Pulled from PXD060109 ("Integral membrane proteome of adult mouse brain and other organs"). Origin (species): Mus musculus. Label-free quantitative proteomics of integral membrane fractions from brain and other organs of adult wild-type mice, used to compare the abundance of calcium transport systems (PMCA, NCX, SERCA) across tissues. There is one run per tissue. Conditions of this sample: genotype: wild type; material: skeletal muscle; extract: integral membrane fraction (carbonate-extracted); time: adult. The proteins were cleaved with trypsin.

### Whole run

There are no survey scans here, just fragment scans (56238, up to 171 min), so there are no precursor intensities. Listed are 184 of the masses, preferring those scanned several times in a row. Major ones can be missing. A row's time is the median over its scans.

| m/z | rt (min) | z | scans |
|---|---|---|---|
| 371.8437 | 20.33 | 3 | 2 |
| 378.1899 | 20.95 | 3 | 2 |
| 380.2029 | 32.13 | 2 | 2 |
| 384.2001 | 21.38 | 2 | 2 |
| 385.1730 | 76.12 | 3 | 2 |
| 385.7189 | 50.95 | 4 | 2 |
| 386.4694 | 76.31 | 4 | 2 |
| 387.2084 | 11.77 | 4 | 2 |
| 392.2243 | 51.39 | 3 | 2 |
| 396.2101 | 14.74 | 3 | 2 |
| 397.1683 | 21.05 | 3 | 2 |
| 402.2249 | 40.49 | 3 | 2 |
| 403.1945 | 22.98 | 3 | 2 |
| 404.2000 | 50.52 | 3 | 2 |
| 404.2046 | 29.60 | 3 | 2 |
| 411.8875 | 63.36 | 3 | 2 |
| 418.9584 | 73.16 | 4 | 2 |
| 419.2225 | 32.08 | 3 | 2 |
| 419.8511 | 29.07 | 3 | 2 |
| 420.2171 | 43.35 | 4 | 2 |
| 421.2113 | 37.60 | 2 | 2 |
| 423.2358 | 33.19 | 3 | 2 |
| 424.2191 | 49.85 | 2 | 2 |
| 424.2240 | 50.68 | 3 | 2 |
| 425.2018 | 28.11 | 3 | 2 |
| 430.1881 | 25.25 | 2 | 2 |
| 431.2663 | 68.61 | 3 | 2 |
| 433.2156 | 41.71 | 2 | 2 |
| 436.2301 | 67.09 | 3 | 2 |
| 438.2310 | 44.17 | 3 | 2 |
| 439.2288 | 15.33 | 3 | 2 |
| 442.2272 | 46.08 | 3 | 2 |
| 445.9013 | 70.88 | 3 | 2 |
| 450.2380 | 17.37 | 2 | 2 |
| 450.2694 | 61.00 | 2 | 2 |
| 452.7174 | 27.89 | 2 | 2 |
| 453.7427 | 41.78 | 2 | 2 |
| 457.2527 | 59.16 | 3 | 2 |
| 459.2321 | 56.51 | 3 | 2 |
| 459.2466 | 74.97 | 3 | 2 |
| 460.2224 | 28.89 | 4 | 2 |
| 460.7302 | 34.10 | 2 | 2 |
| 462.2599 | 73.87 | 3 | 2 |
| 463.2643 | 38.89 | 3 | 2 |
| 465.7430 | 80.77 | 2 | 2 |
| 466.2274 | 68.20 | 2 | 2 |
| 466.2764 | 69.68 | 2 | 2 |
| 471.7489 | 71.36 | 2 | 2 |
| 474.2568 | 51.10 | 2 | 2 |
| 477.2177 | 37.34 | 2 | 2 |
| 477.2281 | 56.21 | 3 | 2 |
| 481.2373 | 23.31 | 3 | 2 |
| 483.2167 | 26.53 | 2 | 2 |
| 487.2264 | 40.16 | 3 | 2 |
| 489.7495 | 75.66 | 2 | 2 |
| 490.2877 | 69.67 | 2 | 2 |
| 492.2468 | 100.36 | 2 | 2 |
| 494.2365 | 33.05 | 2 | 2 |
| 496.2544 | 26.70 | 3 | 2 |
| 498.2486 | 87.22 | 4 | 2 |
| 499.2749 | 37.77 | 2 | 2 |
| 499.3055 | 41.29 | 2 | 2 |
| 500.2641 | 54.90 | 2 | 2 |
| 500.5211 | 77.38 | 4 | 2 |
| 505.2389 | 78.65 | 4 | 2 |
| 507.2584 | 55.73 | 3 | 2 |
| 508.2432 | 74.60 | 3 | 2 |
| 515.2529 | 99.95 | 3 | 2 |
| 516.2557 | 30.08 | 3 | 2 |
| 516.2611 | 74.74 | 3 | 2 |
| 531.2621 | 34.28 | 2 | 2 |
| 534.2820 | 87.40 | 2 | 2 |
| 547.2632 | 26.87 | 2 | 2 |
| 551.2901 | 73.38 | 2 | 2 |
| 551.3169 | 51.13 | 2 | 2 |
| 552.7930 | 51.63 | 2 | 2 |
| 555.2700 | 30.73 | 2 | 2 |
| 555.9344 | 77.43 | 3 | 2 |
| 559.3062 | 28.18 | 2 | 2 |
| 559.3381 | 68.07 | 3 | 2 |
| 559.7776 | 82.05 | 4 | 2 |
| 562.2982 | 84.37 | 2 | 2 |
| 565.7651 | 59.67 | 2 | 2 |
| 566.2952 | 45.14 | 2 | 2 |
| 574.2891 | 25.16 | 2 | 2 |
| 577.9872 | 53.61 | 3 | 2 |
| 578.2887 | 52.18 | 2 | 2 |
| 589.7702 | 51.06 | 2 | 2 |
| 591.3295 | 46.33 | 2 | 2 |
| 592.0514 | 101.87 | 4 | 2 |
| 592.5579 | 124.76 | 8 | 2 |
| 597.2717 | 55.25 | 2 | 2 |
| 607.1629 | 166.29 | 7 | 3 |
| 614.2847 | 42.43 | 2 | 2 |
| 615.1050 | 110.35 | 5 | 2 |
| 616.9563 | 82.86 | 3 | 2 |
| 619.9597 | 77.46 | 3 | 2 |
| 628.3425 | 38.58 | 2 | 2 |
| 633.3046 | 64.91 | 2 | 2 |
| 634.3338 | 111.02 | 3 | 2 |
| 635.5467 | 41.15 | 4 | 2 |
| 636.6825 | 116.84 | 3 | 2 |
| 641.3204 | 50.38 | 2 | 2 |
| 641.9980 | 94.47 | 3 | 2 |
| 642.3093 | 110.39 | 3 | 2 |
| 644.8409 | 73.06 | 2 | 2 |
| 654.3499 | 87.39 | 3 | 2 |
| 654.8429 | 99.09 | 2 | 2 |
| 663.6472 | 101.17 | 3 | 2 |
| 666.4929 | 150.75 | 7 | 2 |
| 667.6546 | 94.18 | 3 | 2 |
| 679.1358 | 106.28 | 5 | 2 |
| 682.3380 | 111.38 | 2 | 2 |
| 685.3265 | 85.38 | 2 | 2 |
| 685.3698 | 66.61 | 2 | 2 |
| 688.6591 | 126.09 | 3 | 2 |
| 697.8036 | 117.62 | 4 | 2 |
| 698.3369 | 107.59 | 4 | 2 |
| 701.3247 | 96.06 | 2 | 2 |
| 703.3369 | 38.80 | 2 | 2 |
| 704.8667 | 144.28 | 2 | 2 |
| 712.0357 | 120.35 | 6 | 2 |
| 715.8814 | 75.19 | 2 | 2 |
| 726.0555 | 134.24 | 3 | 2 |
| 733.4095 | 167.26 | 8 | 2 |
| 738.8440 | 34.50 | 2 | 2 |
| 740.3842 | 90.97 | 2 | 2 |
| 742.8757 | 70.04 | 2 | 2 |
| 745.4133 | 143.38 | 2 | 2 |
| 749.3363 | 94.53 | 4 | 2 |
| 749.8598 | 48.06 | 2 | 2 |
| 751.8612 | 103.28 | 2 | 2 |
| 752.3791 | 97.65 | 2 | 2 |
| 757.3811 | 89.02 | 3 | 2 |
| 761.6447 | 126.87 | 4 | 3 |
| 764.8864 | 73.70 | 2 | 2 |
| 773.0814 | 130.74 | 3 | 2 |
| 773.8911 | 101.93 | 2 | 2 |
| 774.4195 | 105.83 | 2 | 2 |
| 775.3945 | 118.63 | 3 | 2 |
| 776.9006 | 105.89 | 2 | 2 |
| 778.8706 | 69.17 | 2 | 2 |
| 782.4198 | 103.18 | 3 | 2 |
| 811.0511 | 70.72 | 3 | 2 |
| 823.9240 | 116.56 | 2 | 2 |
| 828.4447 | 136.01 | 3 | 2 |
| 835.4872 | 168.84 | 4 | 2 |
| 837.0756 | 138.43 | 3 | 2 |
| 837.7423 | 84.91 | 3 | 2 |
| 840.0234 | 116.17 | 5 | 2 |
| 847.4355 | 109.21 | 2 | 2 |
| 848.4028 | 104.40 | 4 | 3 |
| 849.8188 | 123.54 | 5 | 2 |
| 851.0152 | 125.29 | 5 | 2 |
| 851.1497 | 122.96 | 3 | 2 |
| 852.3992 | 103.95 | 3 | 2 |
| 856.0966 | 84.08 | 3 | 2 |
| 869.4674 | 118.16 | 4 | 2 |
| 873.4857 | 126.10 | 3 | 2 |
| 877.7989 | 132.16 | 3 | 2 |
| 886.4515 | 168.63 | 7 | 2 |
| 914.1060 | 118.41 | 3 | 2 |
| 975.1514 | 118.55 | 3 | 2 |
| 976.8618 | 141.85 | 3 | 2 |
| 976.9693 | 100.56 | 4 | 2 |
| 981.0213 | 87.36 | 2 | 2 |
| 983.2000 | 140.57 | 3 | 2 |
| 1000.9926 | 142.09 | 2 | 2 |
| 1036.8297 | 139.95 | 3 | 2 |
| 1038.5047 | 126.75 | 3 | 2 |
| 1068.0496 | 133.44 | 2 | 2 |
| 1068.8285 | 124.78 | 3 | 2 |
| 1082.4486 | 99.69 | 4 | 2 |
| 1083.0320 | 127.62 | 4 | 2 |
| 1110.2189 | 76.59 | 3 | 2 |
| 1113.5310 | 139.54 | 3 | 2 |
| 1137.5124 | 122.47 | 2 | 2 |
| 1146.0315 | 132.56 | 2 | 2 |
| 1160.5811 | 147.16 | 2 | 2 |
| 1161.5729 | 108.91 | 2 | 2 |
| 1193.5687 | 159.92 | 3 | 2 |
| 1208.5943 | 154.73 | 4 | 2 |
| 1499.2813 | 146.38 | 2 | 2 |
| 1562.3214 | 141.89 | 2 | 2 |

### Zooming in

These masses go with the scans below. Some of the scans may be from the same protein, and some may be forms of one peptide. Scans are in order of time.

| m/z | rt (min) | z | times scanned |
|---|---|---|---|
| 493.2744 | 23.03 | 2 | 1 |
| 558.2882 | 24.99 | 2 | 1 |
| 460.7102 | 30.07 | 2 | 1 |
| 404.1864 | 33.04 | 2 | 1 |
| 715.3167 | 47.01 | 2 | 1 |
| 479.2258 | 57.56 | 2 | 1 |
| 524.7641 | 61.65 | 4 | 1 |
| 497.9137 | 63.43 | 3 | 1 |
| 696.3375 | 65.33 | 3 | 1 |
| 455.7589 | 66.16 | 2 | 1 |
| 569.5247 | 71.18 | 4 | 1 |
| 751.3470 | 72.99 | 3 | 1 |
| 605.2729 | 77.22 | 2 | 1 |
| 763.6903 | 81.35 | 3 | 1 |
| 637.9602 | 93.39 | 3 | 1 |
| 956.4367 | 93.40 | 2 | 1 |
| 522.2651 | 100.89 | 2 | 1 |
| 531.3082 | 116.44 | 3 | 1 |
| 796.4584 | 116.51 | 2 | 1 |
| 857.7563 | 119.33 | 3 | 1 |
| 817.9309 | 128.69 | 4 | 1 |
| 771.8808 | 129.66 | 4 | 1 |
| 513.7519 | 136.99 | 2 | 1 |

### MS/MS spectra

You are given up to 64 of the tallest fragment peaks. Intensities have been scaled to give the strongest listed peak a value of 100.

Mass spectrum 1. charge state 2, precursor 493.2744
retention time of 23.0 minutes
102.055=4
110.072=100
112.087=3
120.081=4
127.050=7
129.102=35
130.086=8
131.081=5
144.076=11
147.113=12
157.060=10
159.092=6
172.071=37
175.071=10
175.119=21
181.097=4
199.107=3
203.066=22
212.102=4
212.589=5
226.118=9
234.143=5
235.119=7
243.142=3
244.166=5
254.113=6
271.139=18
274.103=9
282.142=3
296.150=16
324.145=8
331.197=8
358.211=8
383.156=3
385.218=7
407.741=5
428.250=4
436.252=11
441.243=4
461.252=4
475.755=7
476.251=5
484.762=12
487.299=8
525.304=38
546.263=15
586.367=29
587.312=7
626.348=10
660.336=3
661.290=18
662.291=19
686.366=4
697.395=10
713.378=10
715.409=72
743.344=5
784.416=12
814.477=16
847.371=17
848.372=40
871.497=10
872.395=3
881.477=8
Plausible peptides:
* NGVEVRPSK (99%)
Protein: Myosin-binding protein C, fast-type (Mybpc2, Q5XKE0)
Ions assigned:
102.055 Imm-E
112.087 Imm-R-NH3
129.102 y1-H2O
130.086 y1-NH3
144.076 a2
147.113 y1
172.071 b2
234.143 y2
243.142 a3
254.113 b3-NH3
271.139 b3
331.197 y3
358.211 y6^2+
383.156 b4-NH3
385.218 internal EVR
407.741 y7^2+
436.252 y8^2+
484.762 prec-NH3^2+
487.299 y4
586.367 y5
697.395 y6-H2O
715.409 y6
814.477 y7
871.497 y8
Likely co-fragmented peptide: SDASTPPSPK [z=2] - b2 203.066, y2 244.166, b3 274.103, y4 428.250, y5 525.304, y6 626.348, y7 713.378, y8 784.416

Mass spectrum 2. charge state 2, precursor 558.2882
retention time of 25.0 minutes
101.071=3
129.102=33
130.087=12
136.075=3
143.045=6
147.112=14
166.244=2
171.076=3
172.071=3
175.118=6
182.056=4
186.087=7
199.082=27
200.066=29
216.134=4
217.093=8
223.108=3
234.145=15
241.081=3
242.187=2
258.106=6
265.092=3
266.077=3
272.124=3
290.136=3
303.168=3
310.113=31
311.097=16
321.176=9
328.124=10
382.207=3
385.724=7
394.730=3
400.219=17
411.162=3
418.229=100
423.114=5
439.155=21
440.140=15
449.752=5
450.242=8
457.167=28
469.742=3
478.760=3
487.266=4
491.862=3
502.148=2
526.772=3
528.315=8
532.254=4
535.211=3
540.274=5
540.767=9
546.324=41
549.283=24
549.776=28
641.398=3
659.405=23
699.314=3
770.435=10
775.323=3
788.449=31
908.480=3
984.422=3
Plausible peptides:
* [Formyl]-NGQEIKPSSK (90%)
Protein: Myosin-binding protein C, fast-type (Mybpc2, Q5XKE0)
Ions assigned:
101.071 Imm-Q
129.102 y1-H2O
130.087 y1-NH3
143.045 b1
147.112 y1
172.071 a2
182.056 b2-H2O
186.087 internal GQ
200.066 b2
216.134 y2-H2O
234.145 y2
242.187 internal IK
258.106 internal QE
272.124 internal PSS
303.168 y3-H2O
310.113 b3-H2O
311.097 b3-NH3
321.176 y3
328.124 b3
385.724 y7-H2O^2+
394.730 y7^2+
400.219 y4-H2O
418.229 y4
439.155 b4-H2O
440.140 b4-NH3
449.752 y8-H2O^2+
450.242 y8-NH3^2+
457.167 b4
487.266 y9^2+
528.315 y5-H2O
546.324 y5
549.283 prec-H2O^2+
549.776 prec-NH3^2+
641.398 y6-H2O
659.405 y6
770.435 y7-H2O
788.449 y7

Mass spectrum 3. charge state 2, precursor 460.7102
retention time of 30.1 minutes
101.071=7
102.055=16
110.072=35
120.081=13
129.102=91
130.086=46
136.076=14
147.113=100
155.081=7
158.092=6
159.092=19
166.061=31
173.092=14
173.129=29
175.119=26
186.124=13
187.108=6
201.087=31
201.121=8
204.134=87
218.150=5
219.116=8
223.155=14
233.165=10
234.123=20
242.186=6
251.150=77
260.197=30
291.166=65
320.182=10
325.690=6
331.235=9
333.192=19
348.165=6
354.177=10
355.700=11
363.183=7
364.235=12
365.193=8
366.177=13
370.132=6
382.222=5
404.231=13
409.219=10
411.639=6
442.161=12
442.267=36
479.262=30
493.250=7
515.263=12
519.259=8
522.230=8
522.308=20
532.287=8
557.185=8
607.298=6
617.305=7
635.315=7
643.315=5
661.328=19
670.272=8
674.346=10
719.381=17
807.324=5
Plausible peptides:
* IHLDC[Trioxidation]SGK (90%)
Protein: Myosin-binding protein C, fast-type (Mybpc2, Q5XKE0)
Ions assigned:
110.072 Imm-H
129.102 y1-H2O
130.086 y1-NH3
147.113 y1
186.124 y2-H2O
187.108 y2-NH3
204.134 y2
223.155 a2
251.150 b2
291.166 y3
364.235 b3
366.177 internal HLD
442.161 y4
479.262 b4
557.185 y5
670.272 y6
807.324 y7

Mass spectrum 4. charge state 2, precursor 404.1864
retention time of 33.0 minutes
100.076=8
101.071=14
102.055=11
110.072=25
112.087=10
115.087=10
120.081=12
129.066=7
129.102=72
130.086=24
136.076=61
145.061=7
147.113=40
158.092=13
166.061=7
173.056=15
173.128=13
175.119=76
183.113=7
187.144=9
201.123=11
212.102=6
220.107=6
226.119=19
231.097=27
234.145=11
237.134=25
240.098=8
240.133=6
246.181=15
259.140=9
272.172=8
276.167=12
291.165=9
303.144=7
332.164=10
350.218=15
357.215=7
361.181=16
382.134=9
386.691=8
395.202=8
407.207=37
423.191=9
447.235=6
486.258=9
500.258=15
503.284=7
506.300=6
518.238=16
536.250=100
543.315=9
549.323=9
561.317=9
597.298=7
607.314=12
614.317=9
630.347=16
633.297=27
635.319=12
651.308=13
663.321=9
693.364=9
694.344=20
Plausible peptides:
* DGVEMTR (99%)
Protein: Myosin-binding protein C, fast-type (Mybpc2, Q5XKE0)
Ions assigned:
102.055 Imm-E
112.087 Imm-R-NH3
145.061 a2
158.092 y1-NH3
173.056 b2
175.119 y1
259.140 y2-NH3
276.167 y2
407.207 y3
518.238 y4-H2O
536.250 y4
635.319 y5

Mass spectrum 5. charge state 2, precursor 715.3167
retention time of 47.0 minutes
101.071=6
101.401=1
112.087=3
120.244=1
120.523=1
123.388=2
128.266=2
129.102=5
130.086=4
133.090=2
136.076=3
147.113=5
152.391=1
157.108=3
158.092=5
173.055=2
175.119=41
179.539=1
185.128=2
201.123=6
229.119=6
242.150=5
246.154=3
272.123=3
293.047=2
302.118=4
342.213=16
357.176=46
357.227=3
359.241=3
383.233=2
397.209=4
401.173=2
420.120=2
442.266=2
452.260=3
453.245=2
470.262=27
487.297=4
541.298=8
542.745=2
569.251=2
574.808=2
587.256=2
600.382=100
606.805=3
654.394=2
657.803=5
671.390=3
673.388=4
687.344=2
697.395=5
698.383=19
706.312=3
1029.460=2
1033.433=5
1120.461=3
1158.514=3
Relative to scan 4, the neutral mass is about 622.26 Da heavier. Recurring here: scan 4's b2. Moved by the same mass: that scan's y3 to 1029.460 (y8 here), y4 to 1158.514 (y9 here).
Plausible peptides:
* DGVEMTREDSYK (90%)
Protein: Myosin-binding protein C, fast-type (Mybpc2, Q5XKE0)
Ions assigned:
112.087 Imm-R-NH3
129.102 y1-H2O
130.086 y1-NH3
136.076 Imm-Y
147.113 y1
173.055 b2
272.123 b3
397.209 y3
401.173 b4
657.803 y11^2+
706.312 prec-H2O^2+
1029.460 y8
1033.433 b9
1120.461 b10
1158.514 y9

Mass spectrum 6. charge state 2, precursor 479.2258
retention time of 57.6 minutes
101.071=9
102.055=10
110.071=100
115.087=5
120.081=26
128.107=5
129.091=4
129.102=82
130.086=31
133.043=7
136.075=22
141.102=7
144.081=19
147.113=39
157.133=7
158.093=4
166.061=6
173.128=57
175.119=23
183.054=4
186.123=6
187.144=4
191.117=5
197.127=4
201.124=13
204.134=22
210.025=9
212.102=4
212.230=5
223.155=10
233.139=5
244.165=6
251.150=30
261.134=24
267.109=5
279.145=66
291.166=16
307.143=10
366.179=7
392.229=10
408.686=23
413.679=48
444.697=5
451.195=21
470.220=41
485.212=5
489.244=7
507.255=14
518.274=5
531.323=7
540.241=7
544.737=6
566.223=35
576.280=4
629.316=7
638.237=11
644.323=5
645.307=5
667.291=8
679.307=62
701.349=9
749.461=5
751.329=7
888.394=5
Relative to scan 3, this peptide measures about 37.03 Da heavier. The peaks in common include that scan's y1, y2 and y3.
Plausible peptides:
* [Formyl]-IHLDC[Carbamidomethyl]SGK (90%)
Protein: Myosin-binding protein C, fast-type (Mybpc2, Q5XKE0)
Ions assigned:
110.071 Imm-H
129.102 y1-H2O
130.086 y1-NH3
133.043 Imm-C(cam)
147.113 y1
186.123 y2-H2O
204.134 y2
251.150 a2
261.134 b2-H2O
279.145 b2
291.166 y3
366.179 internal HLD
392.229 b3
408.686 y7^2+
451.195 y4
470.220 prec-H2O^2+
489.244 b4-H2O
507.255 b4
566.223 y5
667.291 b5
679.307 y6

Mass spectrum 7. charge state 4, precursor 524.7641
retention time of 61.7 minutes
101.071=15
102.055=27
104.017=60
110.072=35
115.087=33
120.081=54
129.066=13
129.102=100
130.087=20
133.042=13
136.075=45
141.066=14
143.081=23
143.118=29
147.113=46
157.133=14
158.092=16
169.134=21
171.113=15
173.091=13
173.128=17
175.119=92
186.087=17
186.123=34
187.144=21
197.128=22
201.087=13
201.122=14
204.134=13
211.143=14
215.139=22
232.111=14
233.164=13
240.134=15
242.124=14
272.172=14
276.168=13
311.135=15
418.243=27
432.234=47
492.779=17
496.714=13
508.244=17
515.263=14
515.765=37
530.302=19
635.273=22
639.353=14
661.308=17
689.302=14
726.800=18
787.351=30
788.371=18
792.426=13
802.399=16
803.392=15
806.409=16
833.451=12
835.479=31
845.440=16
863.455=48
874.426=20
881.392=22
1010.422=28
Plausible peptides:
* AAEQAVFKC[Carbamidomethyl]EVSDEKVTGK (90%)
Protein: Myosin-binding protein C, fast-type (Mybpc2, Q5XKE0)
Ions assigned:
101.071 Imm-Q
102.055 Imm-E
115.087 a2
120.081 Imm-F
129.102 y1-H2O
130.087 y1-NH3
133.042 Imm-C(cam)
143.081 b2
147.113 y1
186.123 y2-H2O
204.134 y2
432.234 y8^2+
845.440 b8
863.455 y8

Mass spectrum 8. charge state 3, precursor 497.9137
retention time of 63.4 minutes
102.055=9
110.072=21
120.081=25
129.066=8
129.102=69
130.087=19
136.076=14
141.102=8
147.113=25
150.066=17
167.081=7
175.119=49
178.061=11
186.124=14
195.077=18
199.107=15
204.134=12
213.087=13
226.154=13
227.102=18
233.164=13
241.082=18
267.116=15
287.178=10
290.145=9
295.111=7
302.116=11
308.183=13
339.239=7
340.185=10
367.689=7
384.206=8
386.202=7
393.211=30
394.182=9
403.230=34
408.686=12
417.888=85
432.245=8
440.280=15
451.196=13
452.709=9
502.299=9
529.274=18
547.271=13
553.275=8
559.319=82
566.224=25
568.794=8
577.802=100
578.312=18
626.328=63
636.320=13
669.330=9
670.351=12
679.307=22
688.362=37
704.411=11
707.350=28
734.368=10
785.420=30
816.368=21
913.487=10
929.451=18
Against scan 6, this peptide measures about 534.28 Da heavier. The peaks in common include that scan's y1, y2, y4, y5, y6 and y7^2+.
Plausible peptides:
* [Gln->pyro-Glu]-QEPPKIHLDC[Carbamidomethyl]SGK (99%)
Protein: Myosin-binding protein C, fast-type (Mybpc2, Q5XKE0)
Ions assigned:
102.055 Imm-E
110.072 Imm-H
129.102 y1-H2O
130.087 y1-NH3
147.113 y1
186.124 y2-H2O
204.134 y2
213.087 a2
241.082 b2
339.239 internal PKI
408.686 y7^2+
417.888 y11^3+
451.196 y4
529.274 y9^2+
566.224 y5
568.794 y10-H2O^2+
577.802 y10^2+
626.328 y11^2+
679.307 y6
704.411 internal PKIHLD
816.368 y7
929.451 y8

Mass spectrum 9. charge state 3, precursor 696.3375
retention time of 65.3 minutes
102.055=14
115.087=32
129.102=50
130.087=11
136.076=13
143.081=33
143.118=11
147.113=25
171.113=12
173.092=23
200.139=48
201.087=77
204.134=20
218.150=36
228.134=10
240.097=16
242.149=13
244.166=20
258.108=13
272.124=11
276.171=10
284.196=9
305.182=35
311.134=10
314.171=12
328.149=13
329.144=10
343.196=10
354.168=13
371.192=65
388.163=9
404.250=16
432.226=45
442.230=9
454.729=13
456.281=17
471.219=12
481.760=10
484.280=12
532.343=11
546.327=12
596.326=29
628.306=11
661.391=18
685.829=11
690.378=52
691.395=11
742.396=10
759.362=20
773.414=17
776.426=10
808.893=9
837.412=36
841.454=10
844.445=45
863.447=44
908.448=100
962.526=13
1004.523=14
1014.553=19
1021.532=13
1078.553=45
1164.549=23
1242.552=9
Compared with scan 7, the neutral mass is about 9.04 Da lighter. Recurring here: scan 7's b2, y1, y2, y8 and y8^2+.
Plausible peptides:
* AAEQAVFKC[Trioxidation]EVSDEKVTGK (90%)
Protein: Myosin-binding protein C, fast-type (Mybpc2, Q5XKE0)
Ions assigned:
102.055 Imm-E
115.087 a2
129.102 y1-H2O
130.087 y1-NH3
143.081 b2
147.113 y1
204.134 y2
272.124 b3
305.182 y3
311.134 internal AEQ-H2O
329.144 internal AEQ
404.250 y4
432.226 y8^2+
471.219 b5
481.760 y9^2+
532.343 y5
661.391 y6
685.829 y12^2+
759.362 y13^2+
808.893 y14^2+
863.447 y8
908.448 y16^2+
1242.552 y11

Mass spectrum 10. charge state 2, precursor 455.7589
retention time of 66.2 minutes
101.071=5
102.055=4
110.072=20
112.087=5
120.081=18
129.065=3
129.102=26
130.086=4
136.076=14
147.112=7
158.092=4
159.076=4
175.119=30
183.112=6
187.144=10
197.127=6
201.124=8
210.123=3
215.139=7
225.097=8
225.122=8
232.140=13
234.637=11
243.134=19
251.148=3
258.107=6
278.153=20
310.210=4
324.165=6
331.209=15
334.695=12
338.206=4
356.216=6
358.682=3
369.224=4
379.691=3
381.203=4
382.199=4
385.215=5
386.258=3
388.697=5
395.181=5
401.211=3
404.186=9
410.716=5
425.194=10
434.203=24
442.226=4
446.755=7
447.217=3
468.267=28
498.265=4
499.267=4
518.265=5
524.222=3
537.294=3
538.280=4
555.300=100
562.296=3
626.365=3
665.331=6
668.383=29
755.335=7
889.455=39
Plausible peptides:
* [Formyl]-ITISHVGR (85%)
Protein: Myosin-binding protein C, fast-type (Mybpc2, Q5XKE0)
Ions assigned:
110.072 Imm-H
112.087 Imm-R-NH3
158.092 y1-NH3
175.119 y1
183.112 internal IS-H2O
201.124 internal IS
215.139 a2
225.097 internal SH
225.122 b2-H2O
232.140 y2
234.637 y4^2+
243.134 b2
278.153 y5^2+
324.165 internal SHV
331.209 y3
334.695 y6^2+
338.206 b3-H2O
356.216 b3
385.215 y7^2+
446.755 prec-H2O^2+
468.267 y4
537.294 y5-H2O
555.300 y5
562.296 b5-H2O
668.383 y6

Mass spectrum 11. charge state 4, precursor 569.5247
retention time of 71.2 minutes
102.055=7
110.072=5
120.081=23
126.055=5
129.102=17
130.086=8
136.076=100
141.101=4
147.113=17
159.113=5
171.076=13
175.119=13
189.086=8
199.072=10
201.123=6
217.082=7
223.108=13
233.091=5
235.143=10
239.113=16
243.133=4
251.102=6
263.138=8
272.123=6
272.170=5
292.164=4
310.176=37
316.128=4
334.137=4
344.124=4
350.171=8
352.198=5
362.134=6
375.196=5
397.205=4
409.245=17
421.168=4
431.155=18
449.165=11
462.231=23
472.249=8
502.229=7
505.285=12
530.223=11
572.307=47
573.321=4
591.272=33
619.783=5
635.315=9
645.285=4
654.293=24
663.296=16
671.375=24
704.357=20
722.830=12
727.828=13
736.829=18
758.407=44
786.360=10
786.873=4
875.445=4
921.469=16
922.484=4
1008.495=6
Plausible peptides: unassigned

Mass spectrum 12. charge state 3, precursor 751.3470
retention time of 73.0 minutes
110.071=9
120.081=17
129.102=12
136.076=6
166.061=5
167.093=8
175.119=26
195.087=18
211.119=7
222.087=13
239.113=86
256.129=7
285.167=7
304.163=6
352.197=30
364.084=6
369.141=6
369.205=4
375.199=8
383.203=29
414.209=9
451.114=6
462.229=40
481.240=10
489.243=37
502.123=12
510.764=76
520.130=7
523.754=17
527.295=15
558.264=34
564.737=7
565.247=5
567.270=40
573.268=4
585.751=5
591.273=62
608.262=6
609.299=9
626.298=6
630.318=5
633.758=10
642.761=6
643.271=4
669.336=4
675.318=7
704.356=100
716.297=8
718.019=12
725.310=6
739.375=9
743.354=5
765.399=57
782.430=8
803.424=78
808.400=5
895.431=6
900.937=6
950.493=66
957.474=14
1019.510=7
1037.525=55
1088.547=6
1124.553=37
Plausible peptides:
* THIEQRPDC[Trioxidation]SSFVIESAER (90%)
Protein: Myosin-binding protein C, fast-type (Mybpc2, Q5XKE0)
Ions assigned:
110.071 Imm-H
120.081 Imm-F
175.119 y1
211.119 a2
239.113 b2
285.167 internal QR
304.163 y2
352.197 b3
375.199 y3
383.203 b6^2+
414.209 internal EQR
451.114 internal PDC[Trioxidation]S
462.229 y4
481.240 b4
489.243 b8^2+
527.295 internal IEQR
564.737 b9^2+
591.273 y5
608.262 b10^2+
609.299 b5
642.761 b11-H2O^2+
704.356 y6
716.297 b12-H2O^2+
725.310 b12^2+
765.399 b6
803.424 y7
950.493 y8
1019.510 y9-H2O
1037.525 y9
1124.553 y10

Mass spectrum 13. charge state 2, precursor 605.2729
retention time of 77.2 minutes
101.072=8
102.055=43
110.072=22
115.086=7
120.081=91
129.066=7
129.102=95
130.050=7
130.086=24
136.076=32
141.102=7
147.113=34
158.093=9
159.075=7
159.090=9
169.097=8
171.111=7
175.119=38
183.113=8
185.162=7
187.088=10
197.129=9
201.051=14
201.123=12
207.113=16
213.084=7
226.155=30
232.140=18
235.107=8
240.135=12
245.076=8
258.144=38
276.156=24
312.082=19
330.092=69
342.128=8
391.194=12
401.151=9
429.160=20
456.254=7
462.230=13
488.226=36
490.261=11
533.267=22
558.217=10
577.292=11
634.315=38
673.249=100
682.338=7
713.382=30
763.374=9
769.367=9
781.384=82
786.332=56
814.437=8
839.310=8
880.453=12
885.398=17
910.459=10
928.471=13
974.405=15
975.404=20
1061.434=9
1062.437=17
Plausible peptides:
* [Formyl]-GDEVFTATEGR (75%)
Protein: Myosin-binding protein C, fast-type (Mybpc2, Q5XKE0), if the peptide is right
Ions assigned:
102.055 Imm-E
120.081 Imm-F
158.093 y1-NH3
175.119 y1
201.051 b2
232.140 y2
312.082 b3-H2O
330.092 b3
391.194 y7^2+
429.160 b4
462.230 y4
533.267 y5
558.217 b5-H2O
634.315 y6
763.374 y7-H2O
781.384 y7
880.453 y8

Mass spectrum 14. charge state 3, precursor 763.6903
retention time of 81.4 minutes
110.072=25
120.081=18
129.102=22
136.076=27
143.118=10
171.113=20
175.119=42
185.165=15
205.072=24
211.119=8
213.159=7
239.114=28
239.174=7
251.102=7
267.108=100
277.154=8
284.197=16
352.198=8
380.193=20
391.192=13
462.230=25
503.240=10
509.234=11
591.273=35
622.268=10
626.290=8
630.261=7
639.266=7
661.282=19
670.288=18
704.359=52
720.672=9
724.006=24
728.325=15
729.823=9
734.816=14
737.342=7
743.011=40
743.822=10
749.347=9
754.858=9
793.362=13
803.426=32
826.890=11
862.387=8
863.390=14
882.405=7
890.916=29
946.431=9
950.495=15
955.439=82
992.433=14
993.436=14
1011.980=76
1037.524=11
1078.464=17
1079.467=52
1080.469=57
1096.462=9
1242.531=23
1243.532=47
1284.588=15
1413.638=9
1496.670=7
Plausible peptides:
* [Formyl]-THIEQRPDC[Carbamidomethyl]SSFVIESAER (45%)
* T[Formyl]HIEQRPDC[Carbamidomethyl]SSFVIESAER (40%)
Protein: Myosin-binding protein C, fast-type (Mybpc2, Q5XKE0), if the peptide is right
Ions assigned (first sequence):
110.072 Imm-H
120.081 Imm-F
175.119 y1
185.165 internal VI-CO
213.159 internal VI
239.114 a2
267.108 b2
352.198 a3
380.193 b3
462.230 y4
503.240 b8^2+
509.234 b4
591.273 y5
661.282 b11-H2O^2+
670.288 b11^2+
704.359 y6
720.672 y18^3+
734.816 b12-H2O^2+
743.822 b12^2+
793.362 b13^2+
803.426 y7
826.890 y14^2+
882.405 y15-NH3^2+
890.916 y15^2+
946.431 y16-H2O^2+
950.495 y8
955.439 y16^2+
1011.980 y17^2+
1037.524 y9
1284.588 y11
1496.670 y13

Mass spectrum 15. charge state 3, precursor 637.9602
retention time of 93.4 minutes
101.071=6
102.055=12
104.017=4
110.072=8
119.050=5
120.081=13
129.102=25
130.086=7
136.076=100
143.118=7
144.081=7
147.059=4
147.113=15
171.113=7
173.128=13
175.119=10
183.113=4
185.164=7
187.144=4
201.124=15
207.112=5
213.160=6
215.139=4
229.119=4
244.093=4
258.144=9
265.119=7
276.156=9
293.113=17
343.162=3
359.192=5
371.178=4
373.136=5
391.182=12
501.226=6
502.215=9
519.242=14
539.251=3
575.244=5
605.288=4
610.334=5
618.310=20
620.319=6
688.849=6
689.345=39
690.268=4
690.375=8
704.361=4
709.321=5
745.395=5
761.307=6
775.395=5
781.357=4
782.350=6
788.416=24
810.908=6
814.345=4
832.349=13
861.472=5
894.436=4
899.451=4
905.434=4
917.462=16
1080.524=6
Plausible peptides:
* C[Propionamide]TLADDAAYEVAVQDEK (70%)
Protein: Myosin-binding protein C, fast-type (Mybpc2, Q5XKE0), if the peptide is right
Ions assigned:
101.071 Imm-Q
102.055 Imm-E
129.102 y1-H2O
130.086 y1-NH3
136.076 Imm-Y
143.118 internal VA-CO
147.059 a1
147.113 y1
171.113 internal VA
187.144 internal TL-CO
201.124 internal EV-CO
215.139 internal TL
229.119 internal EV
244.093 internal QD
258.144 y2-H2O
265.119 internal YE-CO
276.156 y2
293.113 internal YE
343.162 internal VQD
371.178 b3-H2O
373.136 internal QDE
391.182 y3
501.226 y4-H2O
502.215 y4-NH3
519.242 y4
575.244 b5
618.310 y5
689.345 y6
690.268 b6
761.307 b7
788.416 y7
814.345 b8-H2O
832.349 b8
899.451 y8-H2O
917.462 y8
1080.524 y9

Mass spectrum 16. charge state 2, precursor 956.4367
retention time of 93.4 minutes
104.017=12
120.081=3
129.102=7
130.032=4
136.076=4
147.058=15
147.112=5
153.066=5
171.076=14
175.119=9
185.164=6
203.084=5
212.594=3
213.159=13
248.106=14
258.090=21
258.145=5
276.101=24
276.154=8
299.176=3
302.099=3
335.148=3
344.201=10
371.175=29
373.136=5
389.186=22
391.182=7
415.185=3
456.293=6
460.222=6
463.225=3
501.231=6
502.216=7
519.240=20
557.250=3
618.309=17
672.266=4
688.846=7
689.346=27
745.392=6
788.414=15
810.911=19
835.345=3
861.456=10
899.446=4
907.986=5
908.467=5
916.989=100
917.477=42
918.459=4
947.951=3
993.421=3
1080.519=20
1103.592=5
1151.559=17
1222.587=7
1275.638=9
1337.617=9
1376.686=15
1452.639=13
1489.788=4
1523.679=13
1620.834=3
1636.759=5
Plausible peptides:
* C[Propionamide]TLADDAAYEVAVQDEK (70%)
Protein: Myosin-binding protein C, fast-type (Mybpc2, Q5XKE0), if the peptide is right
Ions assigned:
129.102 y1-H2O
136.076 Imm-Y
147.058 a1
147.112 y1
248.106 a2
258.090 b2-H2O
258.145 y2-H2O
276.101 b2
276.154 y2
302.099 internal ADD
371.175 b3-H2O
373.136 internal QDE
389.186 b3
391.182 y3
460.222 b4
501.231 y4-H2O
502.216 y4-NH3
519.240 y4
618.309 y5
672.266 b6-H2O
689.346 y6
788.414 y7
899.446 y8-H2O
1080.519 y9
1151.559 y10
1222.587 y11
1337.617 y12
1452.639 y13
1523.679 y14
1636.759 y15

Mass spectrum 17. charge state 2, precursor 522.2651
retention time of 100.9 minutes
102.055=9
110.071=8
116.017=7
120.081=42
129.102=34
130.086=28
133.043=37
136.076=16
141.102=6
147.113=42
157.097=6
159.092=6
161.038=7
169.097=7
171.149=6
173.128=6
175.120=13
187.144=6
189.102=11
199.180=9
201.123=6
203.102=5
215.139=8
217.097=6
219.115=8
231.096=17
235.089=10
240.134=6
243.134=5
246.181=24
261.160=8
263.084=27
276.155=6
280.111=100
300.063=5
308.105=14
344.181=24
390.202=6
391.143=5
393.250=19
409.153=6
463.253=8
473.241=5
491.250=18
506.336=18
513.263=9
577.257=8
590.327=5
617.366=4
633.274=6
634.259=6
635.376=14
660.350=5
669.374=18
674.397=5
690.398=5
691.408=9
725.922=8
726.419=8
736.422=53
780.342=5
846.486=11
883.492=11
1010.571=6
Plausible peptides:
* C[Carbamidomethyl]FTELFVK (99%)
Protein: Myosin-binding protein C, fast-type (Mybpc2, Q5XKE0)
Ions assigned:
102.055 Imm-E
120.081 Imm-F
129.102 y1-H2O
130.086 y1-NH3
133.043 a1
147.113 y1
203.102 internal TE-CO
215.139 internal EL-CO
231.096 internal TE
243.134 internal EL
246.181 y2
261.160 internal LF
280.111 a2
308.105 b2
344.181 internal TEL
390.202 internal ELF
391.143 b3-H2O
393.250 y3
409.153 b3
491.250 internal FTEL
506.336 y4
513.263 prec-H2O^2+
617.366 y5-H2O
633.274 b5-H2O
635.376 y5
736.422 y6
780.342 b6-H2O
883.492 y7

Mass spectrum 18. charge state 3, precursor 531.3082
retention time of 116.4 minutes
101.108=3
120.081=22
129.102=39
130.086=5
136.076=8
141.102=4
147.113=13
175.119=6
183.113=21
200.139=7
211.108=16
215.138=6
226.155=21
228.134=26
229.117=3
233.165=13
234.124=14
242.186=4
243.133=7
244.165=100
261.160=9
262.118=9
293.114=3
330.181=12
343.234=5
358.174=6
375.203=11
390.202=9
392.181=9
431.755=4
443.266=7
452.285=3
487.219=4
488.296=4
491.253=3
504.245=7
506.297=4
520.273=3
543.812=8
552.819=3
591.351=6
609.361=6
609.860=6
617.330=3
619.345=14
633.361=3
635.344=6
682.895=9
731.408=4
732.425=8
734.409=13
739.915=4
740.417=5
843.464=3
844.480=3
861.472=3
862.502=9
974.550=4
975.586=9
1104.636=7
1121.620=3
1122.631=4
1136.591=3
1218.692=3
Plausible peptides:
* LNFLEIKVEYVPK (99%)
Protein: Myosin-binding protein C, fast-type (Mybpc2, Q5XKE0)
Ions assigned:
101.108 Imm-K
120.081 Imm-F
129.102 y1-H2O
130.086 y1-NH3
136.076 Imm-Y
147.113 y1
200.139 a2
211.108 b2-NH3
215.138 internal LE-CO
226.155 y2-H2O
228.134 b2
229.117 internal VE
233.165 internal FL-CO
234.124 internal NF-CO
242.186 internal IK
243.133 internal LE
244.165 y2
261.160 internal FL
262.118 internal NF
293.114 internal EY
343.234 y3
358.174 b3-NH3
375.203 b3
390.202 internal FLE
392.181 internal VEY
431.755 y7^2+
491.253 internal VEYV
504.245 internal NFLE
506.297 y4
520.273 internal KVEY
543.812 b9^2+
552.819 y9^2+
609.361 y10^2+
609.860 y10^2+ iso1
617.330 b5
635.344 y5
682.895 y11^2+
731.408 y12-NH3^2+
734.409 y6
739.915 y12^2+
740.417 y12^2+ iso1
862.502 y7
975.586 y8
1104.636 y9

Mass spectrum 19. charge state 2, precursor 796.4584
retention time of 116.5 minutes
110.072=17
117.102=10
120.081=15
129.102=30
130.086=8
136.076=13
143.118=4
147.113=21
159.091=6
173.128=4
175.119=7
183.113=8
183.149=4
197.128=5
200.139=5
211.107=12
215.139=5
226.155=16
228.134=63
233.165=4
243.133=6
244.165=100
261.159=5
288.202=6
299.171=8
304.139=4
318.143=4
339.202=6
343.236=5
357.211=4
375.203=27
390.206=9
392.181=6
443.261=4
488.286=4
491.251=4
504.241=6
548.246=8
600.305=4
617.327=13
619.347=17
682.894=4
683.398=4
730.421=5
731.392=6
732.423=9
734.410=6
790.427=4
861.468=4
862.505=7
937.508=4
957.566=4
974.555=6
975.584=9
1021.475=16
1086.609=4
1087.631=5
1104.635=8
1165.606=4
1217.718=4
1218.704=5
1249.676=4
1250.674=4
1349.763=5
Same neutral mass as scan 18, at another charge and at about the same time. Recurring here: scan 18's y1, y2, y3, y6, y7, y8, y9 and y11^2+.
Plausible peptides:
* LNFLEIKVEYVPK (99%)
Protein: Myosin-binding protein C, fast-type (Mybpc2, Q5XKE0)
Ions assigned:
120.081 Imm-F
129.102 y1-H2O
130.086 y1-NH3
136.076 Imm-Y
147.113 y1
197.128 internal VP
200.139 a2
211.107 b2-NH3
215.139 internal LE-CO
226.155 y2-H2O
228.134 b2
233.165 internal FL-CO
243.133 internal LE
244.165 y2
261.159 internal FL
339.202 internal KVE-H2O
343.236 y3
357.211 internal KVE
375.203 b3
392.181 internal VEY
488.286 b4
491.251 internal VEYV
504.241 internal NFLE
600.305 b5-NH3
617.327 b5
682.894 y11^2+
683.398 y11^2+ iso1
730.421 b6
731.392 y12-NH3^2+
734.410 y6
862.505 y7
957.566 b8
975.584 y8
1086.609 b9
1104.635 y9
1217.718 y10
1249.676 b10
1250.674 b10 iso1

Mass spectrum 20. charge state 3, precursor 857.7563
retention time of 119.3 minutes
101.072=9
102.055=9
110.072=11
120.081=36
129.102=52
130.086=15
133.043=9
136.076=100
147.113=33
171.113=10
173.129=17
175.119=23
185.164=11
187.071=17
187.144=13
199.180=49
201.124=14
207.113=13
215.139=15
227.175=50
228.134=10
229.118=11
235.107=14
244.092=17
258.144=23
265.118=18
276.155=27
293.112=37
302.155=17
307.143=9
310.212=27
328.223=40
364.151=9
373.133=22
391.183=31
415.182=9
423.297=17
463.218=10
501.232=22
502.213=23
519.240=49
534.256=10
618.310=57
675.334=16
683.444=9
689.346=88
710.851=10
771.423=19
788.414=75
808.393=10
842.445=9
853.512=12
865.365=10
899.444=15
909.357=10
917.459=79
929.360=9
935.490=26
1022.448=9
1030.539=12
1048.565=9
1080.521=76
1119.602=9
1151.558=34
Plausible peptides:
* ILTINKC[Trioxidation]TLADDAAYEVAVQDEK (85%)
Protein: Myosin-binding protein C, fast-type (Mybpc2, Q5XKE0)
Ions assigned:
101.072 Imm-Q
102.055 Imm-E
129.102 y1-H2O
130.086 y1-NH3
136.076 Imm-Y
147.113 y1
171.113 internal VA
187.071 internal AD
187.144 internal LT-CO
199.180 a2
201.124 internal EV-CO
207.113 internal AY-CO
215.139 internal LT
227.175 b2
228.134 internal IN
229.118 internal EV
235.107 internal AY
244.092 internal QD
258.144 y2-H2O
265.118 internal YE-CO
276.155 y2
293.112 internal YE
310.212 b3-H2O
328.223 b3
364.151 internal AYE
373.133 internal QDE
391.183 y3
415.182 internal LADD
423.297 b4-H2O
463.218 internal AYEV
501.232 y4-H2O
502.213 y4-NH3
519.240 y4
618.310 y5
675.334 b12^2+
683.444 b6
689.346 y6
710.851 b13^2+
788.414 y7
899.444 y8-H2O
917.459 y8
935.490 b8
1048.565 b9
1080.521 y9
1119.602 b10
1151.558 y10

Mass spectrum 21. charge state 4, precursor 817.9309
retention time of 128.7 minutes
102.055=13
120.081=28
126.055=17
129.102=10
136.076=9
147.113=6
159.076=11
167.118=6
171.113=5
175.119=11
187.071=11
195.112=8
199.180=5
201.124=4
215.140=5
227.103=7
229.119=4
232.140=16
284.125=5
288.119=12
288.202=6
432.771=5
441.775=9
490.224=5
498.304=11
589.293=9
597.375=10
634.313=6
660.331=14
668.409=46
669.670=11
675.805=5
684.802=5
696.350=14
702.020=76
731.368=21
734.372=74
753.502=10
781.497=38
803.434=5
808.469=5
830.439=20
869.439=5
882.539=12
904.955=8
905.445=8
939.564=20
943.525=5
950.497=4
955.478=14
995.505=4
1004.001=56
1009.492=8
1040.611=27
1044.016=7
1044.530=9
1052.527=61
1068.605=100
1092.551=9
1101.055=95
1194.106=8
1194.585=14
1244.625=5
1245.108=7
Plausible peptides:
* LRLDVAITGEPPPTATWLRGDEVFTATEGR (99%)
Protein: Myosin-binding protein C, fast-type (Mybpc2, Q5XKE0)
Ions assigned:
102.055 Imm-E
120.081 Imm-F
159.076 internal TG
167.118 internal PP-CO
171.113 internal VA
175.119 y1
187.071 internal GE
195.112 internal PP
201.124 internal LD-CO
215.140 internal IT
227.103 internal EP
229.119 internal LD
232.140 y2
284.125 internal GEP
288.119 internal TGE
432.771 b8-H2O^2+
441.775 b8^2+
498.304 b4
597.375 b5
634.313 y6
668.409 b6
669.670 y18^3+
702.020 y19^3+
734.372 y20^3+
753.502 a7
781.497 b7
869.439 y15^2+
882.539 b8
904.955 y16^2+
939.564 b9
955.478 y17^2+
1004.001 y18^2+
1009.492 y9
1040.611 a10
1044.016 y19-NH3^2+
1052.527 y19^2+
1068.605 b10
1101.055 y20^2+

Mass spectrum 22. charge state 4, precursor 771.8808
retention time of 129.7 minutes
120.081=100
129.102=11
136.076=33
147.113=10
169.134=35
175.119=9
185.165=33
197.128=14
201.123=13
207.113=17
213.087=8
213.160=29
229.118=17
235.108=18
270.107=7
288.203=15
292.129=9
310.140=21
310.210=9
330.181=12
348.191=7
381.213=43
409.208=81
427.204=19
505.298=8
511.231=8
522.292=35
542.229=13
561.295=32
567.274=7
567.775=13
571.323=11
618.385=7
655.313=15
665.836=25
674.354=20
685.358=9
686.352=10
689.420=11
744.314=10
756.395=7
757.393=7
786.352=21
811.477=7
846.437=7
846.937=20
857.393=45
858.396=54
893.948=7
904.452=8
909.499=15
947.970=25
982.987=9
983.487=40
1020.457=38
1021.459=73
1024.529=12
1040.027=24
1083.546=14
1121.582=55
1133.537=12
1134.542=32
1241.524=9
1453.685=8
Plausible peptides:
* LVIDDVRPEDEGDYTFVPDGYALSLSAK (90%)
Protein: Myosin-binding protein C, fast-type (Mybpc2, Q5XKE0)
Ions assigned:
120.081 Imm-F
129.102 y1-H2O
136.076 Imm-Y
147.113 y1
185.165 a2
201.123 y2-NH3
213.160 b2
270.107 internal PDG
292.129 internal GYA
330.181 internal TFV-H2O
348.191 internal TFV
505.298 y5
561.295 y11^2+
618.385 y6
689.420 y7
909.499 y9
1024.529 y10
1121.582 y11
1453.685 b13

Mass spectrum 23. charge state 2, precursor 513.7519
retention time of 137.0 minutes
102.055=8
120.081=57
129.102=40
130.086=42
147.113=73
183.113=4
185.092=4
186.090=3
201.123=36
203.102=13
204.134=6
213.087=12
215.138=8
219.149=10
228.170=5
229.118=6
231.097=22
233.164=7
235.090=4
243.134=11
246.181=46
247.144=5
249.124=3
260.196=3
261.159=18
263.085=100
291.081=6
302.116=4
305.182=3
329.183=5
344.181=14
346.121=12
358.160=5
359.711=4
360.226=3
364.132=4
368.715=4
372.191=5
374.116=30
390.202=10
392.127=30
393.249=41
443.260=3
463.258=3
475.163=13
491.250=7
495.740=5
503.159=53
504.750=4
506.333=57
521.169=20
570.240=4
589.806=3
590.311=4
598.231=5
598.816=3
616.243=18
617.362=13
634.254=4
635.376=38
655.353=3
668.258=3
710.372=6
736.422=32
Relative to scan 17, the neutral mass is about 17.03 Da lighter. The peaks in common include that scan's y1, y2, y3, y4, y5 and y6. Moved by the same mass: scan 17's b2 to 291.081, b3 to 392.127.
Plausible peptides:
* C[Pyro-carbamidomethyl]FTELFVK (75%)
Protein: Myosin-binding protein C, fast-type (Mybpc2, Q5XKE0), if the peptide is right
Ions assigned:
102.055 Imm-E
120.081 Imm-F
129.102 y1-H2O
130.086 y1-NH3
147.113 y1
203.102 internal TE-CO
213.087 internal TE-H2O
215.138 internal EL-CO
219.149 internal FV-CO
228.170 y2-H2O
231.097 internal TE
233.164 internal LF-CO
243.134 internal EL
246.181 y2
247.144 internal FV
249.124 internal FT
261.159 internal LF
263.085 a2
291.081 b2
344.181 internal TEL
359.711 y6-H2O^2+
360.226 internal LFV
364.132 a3
368.715 y6^2+
372.191 internal ELF-H2O
374.116 b3-H2O
390.202 internal ELF
392.127 b3
393.249 y3
491.250 internal FTEL
503.159 b4-H2O
504.750 prec-H2O^2+
506.333 y4
521.169 b4
616.243 b5-H2O
617.362 y5-H2O
634.254 b5
635.376 y5
736.422 y6

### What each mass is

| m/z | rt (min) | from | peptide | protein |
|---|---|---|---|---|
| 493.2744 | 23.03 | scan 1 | NGVEVRPSK | Mybpc2 |
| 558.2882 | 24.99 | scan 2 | [Formyl]-NGQEIKPSSK | Mybpc2 |
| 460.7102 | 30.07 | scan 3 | IHLDC[Trioxidation]SGK | Mybpc2 |
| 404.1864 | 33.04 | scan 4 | DGVEMTR | Mybpc2 |
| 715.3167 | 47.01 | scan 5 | DGVEMTREDSYK | Mybpc2 |
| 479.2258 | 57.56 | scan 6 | [Formyl]-IHLDC[Carbamidomethyl]SGK | Mybpc2 |
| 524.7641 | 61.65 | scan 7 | AAEQAVFKC[Carbamidomethyl]EVSDEKVTGK | Mybpc2 |
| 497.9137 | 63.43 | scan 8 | [Gln->pyro-Glu]-QEPPKIHLDC[Carbamidomethyl]SGK | Mybpc2 |
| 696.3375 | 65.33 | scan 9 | AAEQAVFKC[Trioxidation]EVSDEKVTGK | Mybpc2 |
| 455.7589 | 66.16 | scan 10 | [Formyl]-ITISHVGR | Mybpc2 |
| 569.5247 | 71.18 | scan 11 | unknown | - |
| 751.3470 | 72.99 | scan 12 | THIEQRPDC[Trioxidation]SSFVIESAER | Mybpc2 |
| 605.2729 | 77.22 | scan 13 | [Formyl]-GDEVFTATEGR (uncertain) | Mybpc2, if the peptide is right |
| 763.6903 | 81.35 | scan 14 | [Formyl]-THIEQRPDC[Carbamidomethyl]SSFVIESAER (only a guess) | Mybpc2, if the peptide is right |
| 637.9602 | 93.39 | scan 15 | C[Propionamide]TLADDAAYEVAVQDEK (uncertain) | Mybpc2, if the peptide is right |
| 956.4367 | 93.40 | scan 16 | C[Propionamide]TLADDAAYEVAVQDEK (uncertain) | Mybpc2, if the peptide is right |
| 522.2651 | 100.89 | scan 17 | C[Carbamidomethyl]FTELFVK | Mybpc2 |
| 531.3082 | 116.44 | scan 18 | LNFLEIKVEYVPK | Mybpc2 |
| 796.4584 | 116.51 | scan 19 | LNFLEIKVEYVPK | Mybpc2 |
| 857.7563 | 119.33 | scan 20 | ILTINKC[Trioxidation]TLADDAAYEVAVQDEK | Mybpc2 |
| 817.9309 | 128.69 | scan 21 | LRLDVAITGEPPPTATWLRGDEVFTATEGR | Mybpc2 |
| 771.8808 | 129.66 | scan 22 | LVIDDVRPEDEGDYTFVPDGYALSLSAK | Mybpc2 |
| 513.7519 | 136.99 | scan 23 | C[Pyro-carbamidomethyl]FTELFVK (uncertain) | Mybpc2, if the peptide is right |

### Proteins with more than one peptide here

- Scans 1, 2, 3, 4, 5, 6, 7, 8, 9, 10, 12, 17, 18, 19, 20, 21 and 22: 14 peptides of Myosin-binding protein C, fast-type (Mybpc2, Q5XKE0). These scans cover residues 287-296, 307-337, 376-387, 447-465, 469-477, 479-486, 490-543 and 557-605 of its 1136 residues. Scans 13, 14, 15, 16 and 23 may belong here too.